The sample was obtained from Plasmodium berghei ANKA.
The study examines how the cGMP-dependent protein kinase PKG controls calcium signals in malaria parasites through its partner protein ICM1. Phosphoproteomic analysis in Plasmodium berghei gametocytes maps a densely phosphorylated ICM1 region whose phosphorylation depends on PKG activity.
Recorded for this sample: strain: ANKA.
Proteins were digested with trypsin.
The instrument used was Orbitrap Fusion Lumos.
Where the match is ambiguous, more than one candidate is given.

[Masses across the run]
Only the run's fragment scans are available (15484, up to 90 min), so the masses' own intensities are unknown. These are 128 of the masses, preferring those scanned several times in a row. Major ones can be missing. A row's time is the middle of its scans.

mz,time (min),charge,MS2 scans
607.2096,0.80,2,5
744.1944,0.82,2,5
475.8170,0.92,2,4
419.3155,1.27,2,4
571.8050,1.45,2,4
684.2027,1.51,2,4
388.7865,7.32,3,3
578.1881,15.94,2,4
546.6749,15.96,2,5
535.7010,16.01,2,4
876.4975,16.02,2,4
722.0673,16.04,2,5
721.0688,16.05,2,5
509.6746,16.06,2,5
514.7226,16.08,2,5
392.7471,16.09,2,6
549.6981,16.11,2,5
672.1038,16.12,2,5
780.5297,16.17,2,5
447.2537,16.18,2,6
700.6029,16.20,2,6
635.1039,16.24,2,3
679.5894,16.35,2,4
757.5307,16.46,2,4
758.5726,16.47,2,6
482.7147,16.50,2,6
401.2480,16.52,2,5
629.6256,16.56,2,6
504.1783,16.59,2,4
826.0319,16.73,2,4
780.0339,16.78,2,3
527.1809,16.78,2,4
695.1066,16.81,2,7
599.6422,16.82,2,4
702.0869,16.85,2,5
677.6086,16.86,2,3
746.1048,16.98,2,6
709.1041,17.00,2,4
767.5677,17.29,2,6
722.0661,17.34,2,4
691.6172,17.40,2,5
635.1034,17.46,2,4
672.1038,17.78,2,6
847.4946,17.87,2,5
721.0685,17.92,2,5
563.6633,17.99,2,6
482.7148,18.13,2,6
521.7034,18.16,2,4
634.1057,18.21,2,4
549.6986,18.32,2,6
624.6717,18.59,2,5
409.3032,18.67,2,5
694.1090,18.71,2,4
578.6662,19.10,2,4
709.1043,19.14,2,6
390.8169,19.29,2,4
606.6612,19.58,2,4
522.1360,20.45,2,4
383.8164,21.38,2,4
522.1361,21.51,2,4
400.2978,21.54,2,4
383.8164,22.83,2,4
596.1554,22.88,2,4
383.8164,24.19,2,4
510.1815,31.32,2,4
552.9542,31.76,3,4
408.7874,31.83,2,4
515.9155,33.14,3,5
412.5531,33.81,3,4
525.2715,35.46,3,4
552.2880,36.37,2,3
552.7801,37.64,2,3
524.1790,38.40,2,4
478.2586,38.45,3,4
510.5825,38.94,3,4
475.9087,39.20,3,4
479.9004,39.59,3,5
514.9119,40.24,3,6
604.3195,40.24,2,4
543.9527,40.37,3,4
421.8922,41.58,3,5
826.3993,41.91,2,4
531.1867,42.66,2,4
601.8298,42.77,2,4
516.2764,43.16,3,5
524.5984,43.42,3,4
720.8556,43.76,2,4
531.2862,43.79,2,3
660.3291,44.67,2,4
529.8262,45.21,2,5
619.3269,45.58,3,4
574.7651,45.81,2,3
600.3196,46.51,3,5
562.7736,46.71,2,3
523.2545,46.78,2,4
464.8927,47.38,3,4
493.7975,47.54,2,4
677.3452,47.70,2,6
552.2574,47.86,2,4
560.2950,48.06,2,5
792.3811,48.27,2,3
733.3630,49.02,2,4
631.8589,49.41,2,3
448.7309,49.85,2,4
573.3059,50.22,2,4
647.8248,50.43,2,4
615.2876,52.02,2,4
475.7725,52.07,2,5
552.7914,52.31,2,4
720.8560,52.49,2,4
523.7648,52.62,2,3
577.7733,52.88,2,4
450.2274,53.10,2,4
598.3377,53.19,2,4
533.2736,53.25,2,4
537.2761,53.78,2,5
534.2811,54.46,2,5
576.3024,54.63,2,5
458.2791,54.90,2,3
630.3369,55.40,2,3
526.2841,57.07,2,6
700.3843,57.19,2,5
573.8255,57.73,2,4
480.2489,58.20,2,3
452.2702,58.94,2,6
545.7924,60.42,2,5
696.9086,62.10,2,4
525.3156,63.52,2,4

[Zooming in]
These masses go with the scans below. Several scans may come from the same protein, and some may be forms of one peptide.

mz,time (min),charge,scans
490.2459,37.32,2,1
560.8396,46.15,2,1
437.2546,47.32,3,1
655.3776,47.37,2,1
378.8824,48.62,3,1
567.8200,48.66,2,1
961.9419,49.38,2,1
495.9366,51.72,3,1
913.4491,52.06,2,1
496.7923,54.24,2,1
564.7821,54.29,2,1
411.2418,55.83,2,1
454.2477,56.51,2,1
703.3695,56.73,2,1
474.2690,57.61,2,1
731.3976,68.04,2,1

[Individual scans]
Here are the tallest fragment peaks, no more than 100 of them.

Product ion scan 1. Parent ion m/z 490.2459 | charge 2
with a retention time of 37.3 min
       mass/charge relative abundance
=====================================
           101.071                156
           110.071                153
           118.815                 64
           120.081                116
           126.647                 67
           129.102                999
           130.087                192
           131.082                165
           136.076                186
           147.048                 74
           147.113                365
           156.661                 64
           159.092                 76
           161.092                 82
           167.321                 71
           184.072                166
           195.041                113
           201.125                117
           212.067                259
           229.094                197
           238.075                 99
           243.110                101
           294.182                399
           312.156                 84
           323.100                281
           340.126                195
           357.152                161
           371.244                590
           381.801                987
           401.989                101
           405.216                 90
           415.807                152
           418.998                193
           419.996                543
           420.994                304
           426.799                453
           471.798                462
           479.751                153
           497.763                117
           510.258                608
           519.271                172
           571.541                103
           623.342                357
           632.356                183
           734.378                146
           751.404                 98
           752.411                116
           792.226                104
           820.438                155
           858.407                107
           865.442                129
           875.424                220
Peak labels: 147.113 y1 +K; 294.182 y2 +F; 510.258 y4 +SE; 623.342 y5 +L; 751.404 y6 +Q; 865.442 y7 +N; 229.094 b2 +NN; 357.152 b3 +Q; 129.102 y1-H2O; 130.087 y1-NH3; 405.216 y3-H2O; 734.378 y6-NH3; 212.067 b2-NH3; 340.126 b3-NH3; 101.071 immonium Q; 120.081 immonium F
Putative peptide: NNQLSEFK
Estimated confidence: 99%

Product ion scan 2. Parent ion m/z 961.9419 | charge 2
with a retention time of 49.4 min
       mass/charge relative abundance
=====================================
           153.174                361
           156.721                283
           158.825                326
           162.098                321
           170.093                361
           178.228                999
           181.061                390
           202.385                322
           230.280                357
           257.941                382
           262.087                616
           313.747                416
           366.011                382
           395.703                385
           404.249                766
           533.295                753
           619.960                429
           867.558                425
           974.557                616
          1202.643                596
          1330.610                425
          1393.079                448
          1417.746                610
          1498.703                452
Peak labels: 404.249 y4; 533.295 y5 +E; 974.557 y9; 1202.643 y11 +NN; 1417.746 y13 +TN; 262.087 b2 +NM(+15.99)
Putative peptide: NM(+15.99)DETNNNTNLIEGSLK
Estimated confidence: 90%

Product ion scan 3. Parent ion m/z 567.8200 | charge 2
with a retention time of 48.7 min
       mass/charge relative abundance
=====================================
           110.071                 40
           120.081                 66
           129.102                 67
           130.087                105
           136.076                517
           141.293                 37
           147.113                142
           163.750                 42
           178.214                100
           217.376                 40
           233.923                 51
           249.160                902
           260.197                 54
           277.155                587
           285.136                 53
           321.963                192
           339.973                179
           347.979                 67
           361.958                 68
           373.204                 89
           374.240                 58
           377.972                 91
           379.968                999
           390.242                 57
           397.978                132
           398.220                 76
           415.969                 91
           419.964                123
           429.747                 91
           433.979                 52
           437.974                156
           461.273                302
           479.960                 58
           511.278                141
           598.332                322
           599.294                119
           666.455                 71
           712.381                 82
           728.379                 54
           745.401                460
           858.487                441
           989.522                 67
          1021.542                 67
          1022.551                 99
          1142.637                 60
Peak labels: 147.113 y1 +K; 260.197 y2 +L; 374.240 y3 +N; 461.273 y4 +S; 598.332 y5 +H; 745.401 y6 +F; 373.204 y6 2+; 858.487 y7 +I; 429.747 y7 2+; 1021.542 y8 +Y; 511.278 y8 2+; 277.155 b2 +LY; 390.242 b3 +I; 129.102 y1-H2O; 130.087 y1-NH3; 728.379 y6-NH3; 249.160 a2; 285.136 FH internal; 398.220 IFH internal; 110.071 immonium H; 120.081 immonium F; 136.076 immonium Y
Putative peptide: LYIFHSNLK
Estimated confidence: 99%

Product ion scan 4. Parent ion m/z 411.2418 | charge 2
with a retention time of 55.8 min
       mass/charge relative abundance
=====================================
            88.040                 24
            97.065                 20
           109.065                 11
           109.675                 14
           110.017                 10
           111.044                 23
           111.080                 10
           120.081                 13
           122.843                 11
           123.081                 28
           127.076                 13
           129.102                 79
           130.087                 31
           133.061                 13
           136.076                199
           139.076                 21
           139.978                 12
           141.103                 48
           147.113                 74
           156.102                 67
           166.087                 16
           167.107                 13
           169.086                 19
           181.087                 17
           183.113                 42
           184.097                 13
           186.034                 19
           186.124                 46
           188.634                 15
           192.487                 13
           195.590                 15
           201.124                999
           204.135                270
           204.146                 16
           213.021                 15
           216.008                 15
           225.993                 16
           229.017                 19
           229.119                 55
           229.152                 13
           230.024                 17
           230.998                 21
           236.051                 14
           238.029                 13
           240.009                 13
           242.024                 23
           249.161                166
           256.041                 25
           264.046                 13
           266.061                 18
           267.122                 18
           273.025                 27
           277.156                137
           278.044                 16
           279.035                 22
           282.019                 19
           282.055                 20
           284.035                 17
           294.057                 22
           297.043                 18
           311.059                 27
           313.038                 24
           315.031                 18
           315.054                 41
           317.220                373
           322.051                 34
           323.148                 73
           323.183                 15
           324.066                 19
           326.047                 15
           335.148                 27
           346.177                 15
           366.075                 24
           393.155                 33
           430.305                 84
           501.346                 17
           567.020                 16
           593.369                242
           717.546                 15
Peak labels: 147.113 y1 +K; 204.135 y2 +G; 317.220 y3 +L; 430.305 y4 +I; 593.369 y5 +Y; 229.119 b2 +DI; 129.102 y1-H2O; 130.087 y1-NH3; 186.124 y2-H2O; 88.040 a1; 201.124 a2; 249.161 IY-CO internal; 277.156 IY internal; 136.076 immonium Y
Putative peptide: DIYILGK
Estimated confidence: 80%
Runners-up: something else (prob. 20%)

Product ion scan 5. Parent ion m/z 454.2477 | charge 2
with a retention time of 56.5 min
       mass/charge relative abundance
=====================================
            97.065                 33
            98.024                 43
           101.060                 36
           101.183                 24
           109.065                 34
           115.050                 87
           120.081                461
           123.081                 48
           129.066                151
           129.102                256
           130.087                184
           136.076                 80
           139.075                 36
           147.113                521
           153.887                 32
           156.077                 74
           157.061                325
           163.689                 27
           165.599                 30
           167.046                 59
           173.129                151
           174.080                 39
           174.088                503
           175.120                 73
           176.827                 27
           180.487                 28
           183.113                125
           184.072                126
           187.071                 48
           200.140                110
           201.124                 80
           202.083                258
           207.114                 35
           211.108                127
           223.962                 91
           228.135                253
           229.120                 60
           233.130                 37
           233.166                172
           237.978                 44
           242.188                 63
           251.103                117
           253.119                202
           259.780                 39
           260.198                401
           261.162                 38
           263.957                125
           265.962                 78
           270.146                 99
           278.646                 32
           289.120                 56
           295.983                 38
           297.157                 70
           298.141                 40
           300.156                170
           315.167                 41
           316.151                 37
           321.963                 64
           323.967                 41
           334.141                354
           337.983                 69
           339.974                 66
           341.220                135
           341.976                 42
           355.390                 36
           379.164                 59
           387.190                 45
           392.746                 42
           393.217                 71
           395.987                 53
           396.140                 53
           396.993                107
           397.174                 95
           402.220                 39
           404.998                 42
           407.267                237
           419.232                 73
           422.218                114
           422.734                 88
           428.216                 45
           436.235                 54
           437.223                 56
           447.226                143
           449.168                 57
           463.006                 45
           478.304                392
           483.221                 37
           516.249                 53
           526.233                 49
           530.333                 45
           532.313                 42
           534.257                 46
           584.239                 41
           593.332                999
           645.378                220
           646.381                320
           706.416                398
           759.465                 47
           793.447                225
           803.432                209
Peak labels: 147.113 y1 +K; 260.198 y2 +L; 407.267 y3 +F; 478.304 y4 +A; 593.332 y5 +D; 706.416 y6 +L; 793.447 y7 +S; 202.083 b2 +NS; 315.167 b3 +L; 129.102 y1-H2O; 130.087 y1-NH3; 242.188 y2-H2O; 184.072 b2-H2O; 297.157 b3-H2O; 298.141 b3-NH3; 483.221 b5-H2O; 174.088 a2; 173.129 SL-CO internal; 183.113 SL-H2O internal; 187.071 DA internal; 201.124 SL internal; 229.120 LD internal; 233.166 FL-CO internal; 261.162 FL internal; 300.156 LDA internal; 316.151 SLD internal; 334.141 DAF internal; 387.190 SLDA internal; 447.226 LDAF internal; 120.081 immonium F
Putative peptide: NSLDAFLK
Estimated confidence: 99%

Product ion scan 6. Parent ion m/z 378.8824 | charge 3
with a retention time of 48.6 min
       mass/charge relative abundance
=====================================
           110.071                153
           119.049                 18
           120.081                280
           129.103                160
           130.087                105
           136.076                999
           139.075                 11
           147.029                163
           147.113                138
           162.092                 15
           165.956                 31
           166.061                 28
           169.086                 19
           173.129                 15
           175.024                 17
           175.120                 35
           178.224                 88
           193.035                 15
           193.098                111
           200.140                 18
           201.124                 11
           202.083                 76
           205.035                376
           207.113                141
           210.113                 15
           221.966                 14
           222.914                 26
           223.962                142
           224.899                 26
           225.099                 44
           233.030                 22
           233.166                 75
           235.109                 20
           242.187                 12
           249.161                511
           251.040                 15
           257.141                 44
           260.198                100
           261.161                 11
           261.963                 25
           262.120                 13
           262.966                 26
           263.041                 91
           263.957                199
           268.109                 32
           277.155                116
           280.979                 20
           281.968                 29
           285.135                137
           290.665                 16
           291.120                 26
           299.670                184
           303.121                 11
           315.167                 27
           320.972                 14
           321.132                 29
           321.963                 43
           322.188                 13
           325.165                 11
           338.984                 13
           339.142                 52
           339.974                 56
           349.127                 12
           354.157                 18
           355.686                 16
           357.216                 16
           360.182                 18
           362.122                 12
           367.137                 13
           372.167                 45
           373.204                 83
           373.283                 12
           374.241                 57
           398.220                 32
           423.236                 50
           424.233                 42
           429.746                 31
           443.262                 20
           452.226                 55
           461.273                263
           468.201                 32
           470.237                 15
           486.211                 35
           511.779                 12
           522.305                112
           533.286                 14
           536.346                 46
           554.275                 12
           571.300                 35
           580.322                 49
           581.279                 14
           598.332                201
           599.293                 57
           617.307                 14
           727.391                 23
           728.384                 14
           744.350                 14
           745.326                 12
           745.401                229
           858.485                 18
Same neutral mass as scan 3, at another charge and at about the same time. Recurring here: scan 3's y2, y3, y4, y5, y6, y6 2+, y7 and y7 2+.
Peak labels: 147.113 y1 +K; 260.198 y2 +L; 374.241 y3 +N; 461.273 y4 +S; 598.332 y5 +H; 299.670 y5 2+; 745.401 y6 +F; 373.204 y6 2+; 858.485 y7 +I; 429.746 y7 2+; 277.155 b2 +LY; 129.103 y1-H2O; 130.087 y1-NH3; 242.187 y2-H2O; 357.216 y3-NH3; 443.262 y4-H2O; 580.322 y5-H2O; 290.665 y5-H2O 2+; 727.391 y6-H2O; 249.161 a2; 202.083 SN internal; 225.099 HS internal; 233.166 IF-CO internal; 257.141 FH-CO internal; 261.161 IF internal; 285.135 FH internal; 315.167 SNL internal; 321.132 HSN-H2O internal; 339.142 HSN internal; 354.157 FHS-H2O internal; 372.167 FHS internal; 398.220 IFH internal; 452.226 HSNL internal; 486.211 FHSN internal; 110.071 immonium H; 120.081 immonium F; 136.076 immonium Y
Putative peptide: LYIFHSNLK
Estimated confidence: 99%

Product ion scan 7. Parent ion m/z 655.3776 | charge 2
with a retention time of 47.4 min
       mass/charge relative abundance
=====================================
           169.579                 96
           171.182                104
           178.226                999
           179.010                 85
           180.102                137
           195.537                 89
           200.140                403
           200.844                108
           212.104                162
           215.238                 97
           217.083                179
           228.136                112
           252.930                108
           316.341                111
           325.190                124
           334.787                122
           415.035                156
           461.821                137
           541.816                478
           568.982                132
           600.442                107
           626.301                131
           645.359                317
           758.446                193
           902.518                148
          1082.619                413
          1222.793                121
Peak labels: 645.359 y6; 758.446 y7 +L; 1082.619 y10 +PNI; 541.816 y10 2+; 228.136 b2 +NI; 325.190 b3 +P; 200.140 a2
Putative peptide: NIPNILPESGKK
Estimated confidence: 90%

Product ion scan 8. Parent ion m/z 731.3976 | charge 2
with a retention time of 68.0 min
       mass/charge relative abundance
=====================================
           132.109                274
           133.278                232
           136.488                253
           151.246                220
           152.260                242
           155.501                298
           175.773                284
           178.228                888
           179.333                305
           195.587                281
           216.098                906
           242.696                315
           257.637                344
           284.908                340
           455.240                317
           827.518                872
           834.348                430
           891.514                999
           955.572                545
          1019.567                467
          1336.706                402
Peak labels: 891.514 y7; 1019.567 y8 +Q; 216.098 b2 +TN; 827.518 y7-CH4SO; 955.572 y8-CH4SO
Putative peptide: TNNIQPIM(+15.99)VLFR
Estimated confidence: 90%

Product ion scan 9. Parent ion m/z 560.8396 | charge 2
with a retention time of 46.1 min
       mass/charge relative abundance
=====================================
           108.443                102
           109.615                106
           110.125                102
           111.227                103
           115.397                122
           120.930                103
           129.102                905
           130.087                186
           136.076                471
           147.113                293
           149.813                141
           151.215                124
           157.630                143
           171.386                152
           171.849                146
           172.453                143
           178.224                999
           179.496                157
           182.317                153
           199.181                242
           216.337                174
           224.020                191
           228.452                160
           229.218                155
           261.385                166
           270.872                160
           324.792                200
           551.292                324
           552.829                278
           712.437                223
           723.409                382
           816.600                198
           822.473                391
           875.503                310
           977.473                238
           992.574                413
Peak labels: 147.113 y1 +K; 723.409 y6; 822.473 y7 +V; 992.574 y9 +GL; 712.437 b7; 875.503 b8 +Y; 129.102 y1-H2O; 130.087 y1-NH3; 136.076 immonium Y
Putative peptide: KGLVLSNYVK
Estimated confidence: 99%

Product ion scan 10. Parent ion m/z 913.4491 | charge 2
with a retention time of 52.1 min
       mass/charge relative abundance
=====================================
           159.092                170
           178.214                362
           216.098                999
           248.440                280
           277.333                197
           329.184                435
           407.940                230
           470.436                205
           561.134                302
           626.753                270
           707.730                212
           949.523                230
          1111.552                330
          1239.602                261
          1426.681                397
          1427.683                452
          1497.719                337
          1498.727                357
Peak labels: 1426.681 y12; 1497.719 y13 +A; 216.098 b2 +TN; 329.184 b3 +I; 1427.683 y12 M+1; 1498.727 y13 M+1
Putative peptide: TNIASTQSNEISYLER
Estimated confidence: 60%
Runners-up: something else (prob. 40%)

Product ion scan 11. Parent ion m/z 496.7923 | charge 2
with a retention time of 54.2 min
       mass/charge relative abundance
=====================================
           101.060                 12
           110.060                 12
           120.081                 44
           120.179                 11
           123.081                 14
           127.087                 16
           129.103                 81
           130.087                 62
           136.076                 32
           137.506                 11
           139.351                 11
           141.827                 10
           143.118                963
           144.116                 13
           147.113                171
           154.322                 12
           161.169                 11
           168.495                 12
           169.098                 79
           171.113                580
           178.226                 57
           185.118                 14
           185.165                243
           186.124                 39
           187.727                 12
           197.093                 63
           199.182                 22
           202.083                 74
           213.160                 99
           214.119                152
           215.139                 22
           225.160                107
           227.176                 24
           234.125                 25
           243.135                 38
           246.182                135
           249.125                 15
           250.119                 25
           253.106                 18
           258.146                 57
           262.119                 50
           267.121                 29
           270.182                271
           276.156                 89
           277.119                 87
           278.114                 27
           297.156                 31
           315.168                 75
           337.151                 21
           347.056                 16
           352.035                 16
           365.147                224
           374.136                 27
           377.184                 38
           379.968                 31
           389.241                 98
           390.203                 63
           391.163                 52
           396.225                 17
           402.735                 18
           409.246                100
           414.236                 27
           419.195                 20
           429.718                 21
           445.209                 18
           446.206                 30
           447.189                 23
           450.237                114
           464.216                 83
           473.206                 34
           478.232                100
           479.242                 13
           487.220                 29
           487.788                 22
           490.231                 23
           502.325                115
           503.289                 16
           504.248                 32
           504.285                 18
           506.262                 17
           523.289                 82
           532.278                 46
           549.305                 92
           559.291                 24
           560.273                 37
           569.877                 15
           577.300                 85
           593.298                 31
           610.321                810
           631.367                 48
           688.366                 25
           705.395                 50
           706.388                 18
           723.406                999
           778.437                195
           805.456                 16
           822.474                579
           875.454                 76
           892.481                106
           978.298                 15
Relative to scan 9, the neutral mass is about 128.09 Da lighter. Shared peaks include scan 9's y1, y6 and y7.
Peak labels: 147.113 y1 +K; 246.182 y2 +V; 409.246 y3 +Y; 523.289 y4 +N; 610.321 y5 +S; 723.406 y6 +L; 822.474 y7 +V; 171.113 b2 +GL; 270.182 b3 +V; 129.103 y1-H2O; 130.087 y1-NH3; 506.262 y4-NH3; 593.298 y5-NH3; 705.395 y6-H2O; 402.735 y7-H2O 2+; 143.118 a2; 487.788 parent-H2O 2+; 185.165 LV-CO internal; 202.083 SN internal; 213.160 LV internal; 250.119 NY-CO internal; 278.114 NY internal; 297.156 LSN-H2O internal; 315.168 LSN internal; 365.147 SNY internal; 377.184 NYV internal; 414.236 VLSN internal; 464.216 SNYV internal; 478.232 LSNY internal; 136.076 immonium Y
Putative peptide: GLVLSNYVK
Estimated confidence: 99%
Probably co-isolated: VNFEIIEK (2+, m/z 496.28): 214.119 b2; 276.156 y2; 389.241 y3; 490.231 b4; 502.325 y4; 631.367 y5; 778.437 y6; 892.481 y7

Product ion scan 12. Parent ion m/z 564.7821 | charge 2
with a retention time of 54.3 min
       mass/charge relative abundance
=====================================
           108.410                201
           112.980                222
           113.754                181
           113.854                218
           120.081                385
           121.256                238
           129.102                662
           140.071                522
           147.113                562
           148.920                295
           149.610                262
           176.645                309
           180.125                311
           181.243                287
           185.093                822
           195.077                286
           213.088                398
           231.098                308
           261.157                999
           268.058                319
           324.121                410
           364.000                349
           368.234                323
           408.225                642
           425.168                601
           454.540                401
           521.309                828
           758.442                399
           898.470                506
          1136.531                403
Peak labels: 147.113 y1 +K; 261.157 y2 +N; 408.225 y3 +F; 521.309 y4 +L; 898.470 y7 +ETF; 231.098 b2 +ET; 129.102 y1-H2O; 213.088 b2-H2O; 120.081 immonium F
Putative peptide: ETETFLFNK
Estimated confidence: 99%

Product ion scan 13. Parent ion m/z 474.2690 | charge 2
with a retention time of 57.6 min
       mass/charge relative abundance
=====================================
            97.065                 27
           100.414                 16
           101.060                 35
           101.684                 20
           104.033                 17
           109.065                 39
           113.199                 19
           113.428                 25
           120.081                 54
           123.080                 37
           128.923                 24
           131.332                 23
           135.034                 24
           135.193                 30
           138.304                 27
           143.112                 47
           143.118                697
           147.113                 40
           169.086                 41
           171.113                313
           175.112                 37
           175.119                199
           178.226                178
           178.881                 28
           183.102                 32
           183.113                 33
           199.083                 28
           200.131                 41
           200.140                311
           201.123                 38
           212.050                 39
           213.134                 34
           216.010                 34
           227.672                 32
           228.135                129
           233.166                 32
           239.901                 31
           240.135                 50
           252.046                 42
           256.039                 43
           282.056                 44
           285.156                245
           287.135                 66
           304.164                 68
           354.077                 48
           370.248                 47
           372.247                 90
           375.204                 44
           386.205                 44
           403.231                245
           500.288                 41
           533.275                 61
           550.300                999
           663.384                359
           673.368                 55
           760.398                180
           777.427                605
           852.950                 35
Peak labels: 175.119 y1 +R; 304.164 y2 +E; 403.231 y3 +V; 550.300 y4 +F; 663.384 y5 +I; 777.427 y6 +N; 171.113 b2 +GL; 285.156 b3 +N; 287.135 y2-NH3; 386.205 y3-NH3; 533.275 y4-NH3; 760.398 y6-NH3; 143.118 a2; 200.140 LN-CO internal; 228.135 LN internal; 375.204 NIF internal; 120.081 immonium F
Putative peptide: GLNIFVER
Estimated confidence: 99%

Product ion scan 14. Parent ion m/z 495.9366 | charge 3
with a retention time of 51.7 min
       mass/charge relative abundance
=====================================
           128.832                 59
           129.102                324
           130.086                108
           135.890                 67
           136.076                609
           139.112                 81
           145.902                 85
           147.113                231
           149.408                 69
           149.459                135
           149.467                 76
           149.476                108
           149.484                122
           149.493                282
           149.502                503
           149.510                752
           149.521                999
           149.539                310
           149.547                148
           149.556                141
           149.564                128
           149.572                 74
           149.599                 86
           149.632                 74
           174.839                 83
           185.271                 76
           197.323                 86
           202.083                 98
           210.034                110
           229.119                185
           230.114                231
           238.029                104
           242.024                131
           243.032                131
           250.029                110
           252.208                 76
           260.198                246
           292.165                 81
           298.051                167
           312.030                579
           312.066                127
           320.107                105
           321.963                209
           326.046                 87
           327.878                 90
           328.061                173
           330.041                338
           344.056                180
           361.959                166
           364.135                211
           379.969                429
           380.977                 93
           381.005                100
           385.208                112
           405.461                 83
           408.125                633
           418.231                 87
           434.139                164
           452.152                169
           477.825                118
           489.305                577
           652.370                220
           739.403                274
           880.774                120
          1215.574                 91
Peak labels: 147.113 y1 +K; 260.198 y2 +L; 489.305 y4 +TQ; 652.370 y5 +Y; 739.403 y6 +S; 292.165 b2 +YK; 129.102 y1-H2O; 130.086 y1-NH3; 136.076 immonium Y
Putative peptide: YKDLLNSYTQLK
Estimated confidence: 99%

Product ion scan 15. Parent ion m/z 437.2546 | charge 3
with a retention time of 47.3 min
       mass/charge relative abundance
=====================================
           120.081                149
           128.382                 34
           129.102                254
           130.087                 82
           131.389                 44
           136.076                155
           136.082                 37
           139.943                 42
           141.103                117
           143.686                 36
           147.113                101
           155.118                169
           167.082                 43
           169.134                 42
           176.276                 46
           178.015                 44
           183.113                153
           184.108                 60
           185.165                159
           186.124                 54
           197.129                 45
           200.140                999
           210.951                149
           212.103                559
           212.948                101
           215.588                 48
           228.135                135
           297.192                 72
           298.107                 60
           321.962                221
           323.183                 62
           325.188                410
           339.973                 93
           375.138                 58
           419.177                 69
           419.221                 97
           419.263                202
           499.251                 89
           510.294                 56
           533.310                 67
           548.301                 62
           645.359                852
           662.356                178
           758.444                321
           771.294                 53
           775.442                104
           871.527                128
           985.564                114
Same neutral mass as scan 7, in a different charge state and at about the same time. The peaks in common include scan 7's b2, b3, y6 and y7.
Peak labels: 147.113 y1 +K; 419.263 y4 +SGK; 548.301 y5 +E; 645.359 y6 +P; 323.183 y6 2+; 758.444 y7 +L; 871.527 y8 +I; 985.564 y9 +N; 228.135 b2 +NI; 325.188 b3 +P; 129.102 y1-H2O; 130.087 y1-NH3; 200.140 a2; 297.192 a3; 184.108 PN-CO internal; 186.124 GK internal; 212.103 PN internal; 499.251 PESGK internal
Putative peptide: NIPNILPESGKK
Estimated confidence: 99%

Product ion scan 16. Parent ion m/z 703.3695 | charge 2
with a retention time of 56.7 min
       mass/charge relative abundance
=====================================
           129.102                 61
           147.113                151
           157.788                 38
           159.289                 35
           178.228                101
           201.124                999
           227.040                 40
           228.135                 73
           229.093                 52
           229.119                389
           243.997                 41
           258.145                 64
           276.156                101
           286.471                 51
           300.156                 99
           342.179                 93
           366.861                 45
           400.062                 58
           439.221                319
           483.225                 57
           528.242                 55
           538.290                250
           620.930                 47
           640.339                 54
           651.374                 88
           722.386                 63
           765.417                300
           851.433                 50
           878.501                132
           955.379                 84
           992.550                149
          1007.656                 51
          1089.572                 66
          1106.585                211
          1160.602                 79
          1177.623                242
Peak labels: 147.113 y1 +K; 276.156 y2 +E; 439.221 y3 +Y; 538.290 y4 +V; 651.374 y5 +I; 765.417 y6 +N; 878.501 y7 +I; 992.550 y8 +N; 1106.585 y9 +N; 1177.623 y10 +A; 229.119 b2 +DI; 300.156 b3 +A; 528.242 b5 +NN; 129.102 y1-H2O; 258.145 y2-H2O; 1160.602 y10-NH3; 851.433 b8-NH3; 201.124 a2; 228.135 NI internal; 229.093 NN internal; 342.179 NNI internal
Putative peptide: DIANNINIVYEK
Estimated confidence: 99%

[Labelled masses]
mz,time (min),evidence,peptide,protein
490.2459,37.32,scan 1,NNQLSEFK,Osmiophilic body protein G377 (A0A509B231)
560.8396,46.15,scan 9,KGLVLSNYVK,Osmiophilic body protein G377 (A0A509B231)
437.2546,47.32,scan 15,NIPNILPESGKK,Osmiophilic body protein G377 (A0A509B231)
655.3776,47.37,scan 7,NIPNILPESGKK,Osmiophilic body protein G377 (A0A509B231)
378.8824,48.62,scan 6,LYIFHSNLK,Osmiophilic body protein G377 (A0A509B231)
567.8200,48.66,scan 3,LYIFHSNLK,Osmiophilic body protein G377 (A0A509B231)
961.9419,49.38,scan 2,NM(+15.99)DETNNNTNLIEGSLK,Osmiophilic body protein G377 (A0A509B231)
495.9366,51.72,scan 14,YKDLLNSYTQLK,Osmiophilic body protein G377 (A0A509B231)
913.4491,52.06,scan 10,TNIASTQSNEISYLER (uncertain),"Osmiophilic body protein G377 (A0A509B231), if the peptide is right"
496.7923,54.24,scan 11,GLVLSNYVK,Osmiophilic body protein G377 (A0A509B231)
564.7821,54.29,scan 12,ETETFLFNK,Osmiophilic body protein G377 (A0A509B231)
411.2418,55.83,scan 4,DIYILGK (uncertain),"Osmiophilic body protein G377 (A0A509B231), if the peptide is right"
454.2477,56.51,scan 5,NSLDAFLK,Osmiophilic body protein G377 (A0A509B231)
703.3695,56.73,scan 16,DIANNINIVYEK,Osmiophilic body protein G377 (A0A509B231)
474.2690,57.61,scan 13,GLNIFVER,Osmiophilic body protein G377 (A0A509B231)
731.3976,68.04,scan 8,TNNIQPIM(+15.99)VLFR,Osmiophilic body protein G377 (A0A509B231)

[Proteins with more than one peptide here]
- Scans 1, 2, 3, 5, 6, 7, 8, 9, 11, 12, 13, 14, 15 and 16: 12 peptides of Osmiophilic body protein G377 (PBANKA_1463000, A0A509B231). These scans cover residues 1302-1318, 1328-1339, 1401-1424, 1541-1548, 1582-1598, 1719-1728, 1788-1795, 1821-1829 and 1901-1912 of its 2606 residues. Scans 4 and 10 may belong here too.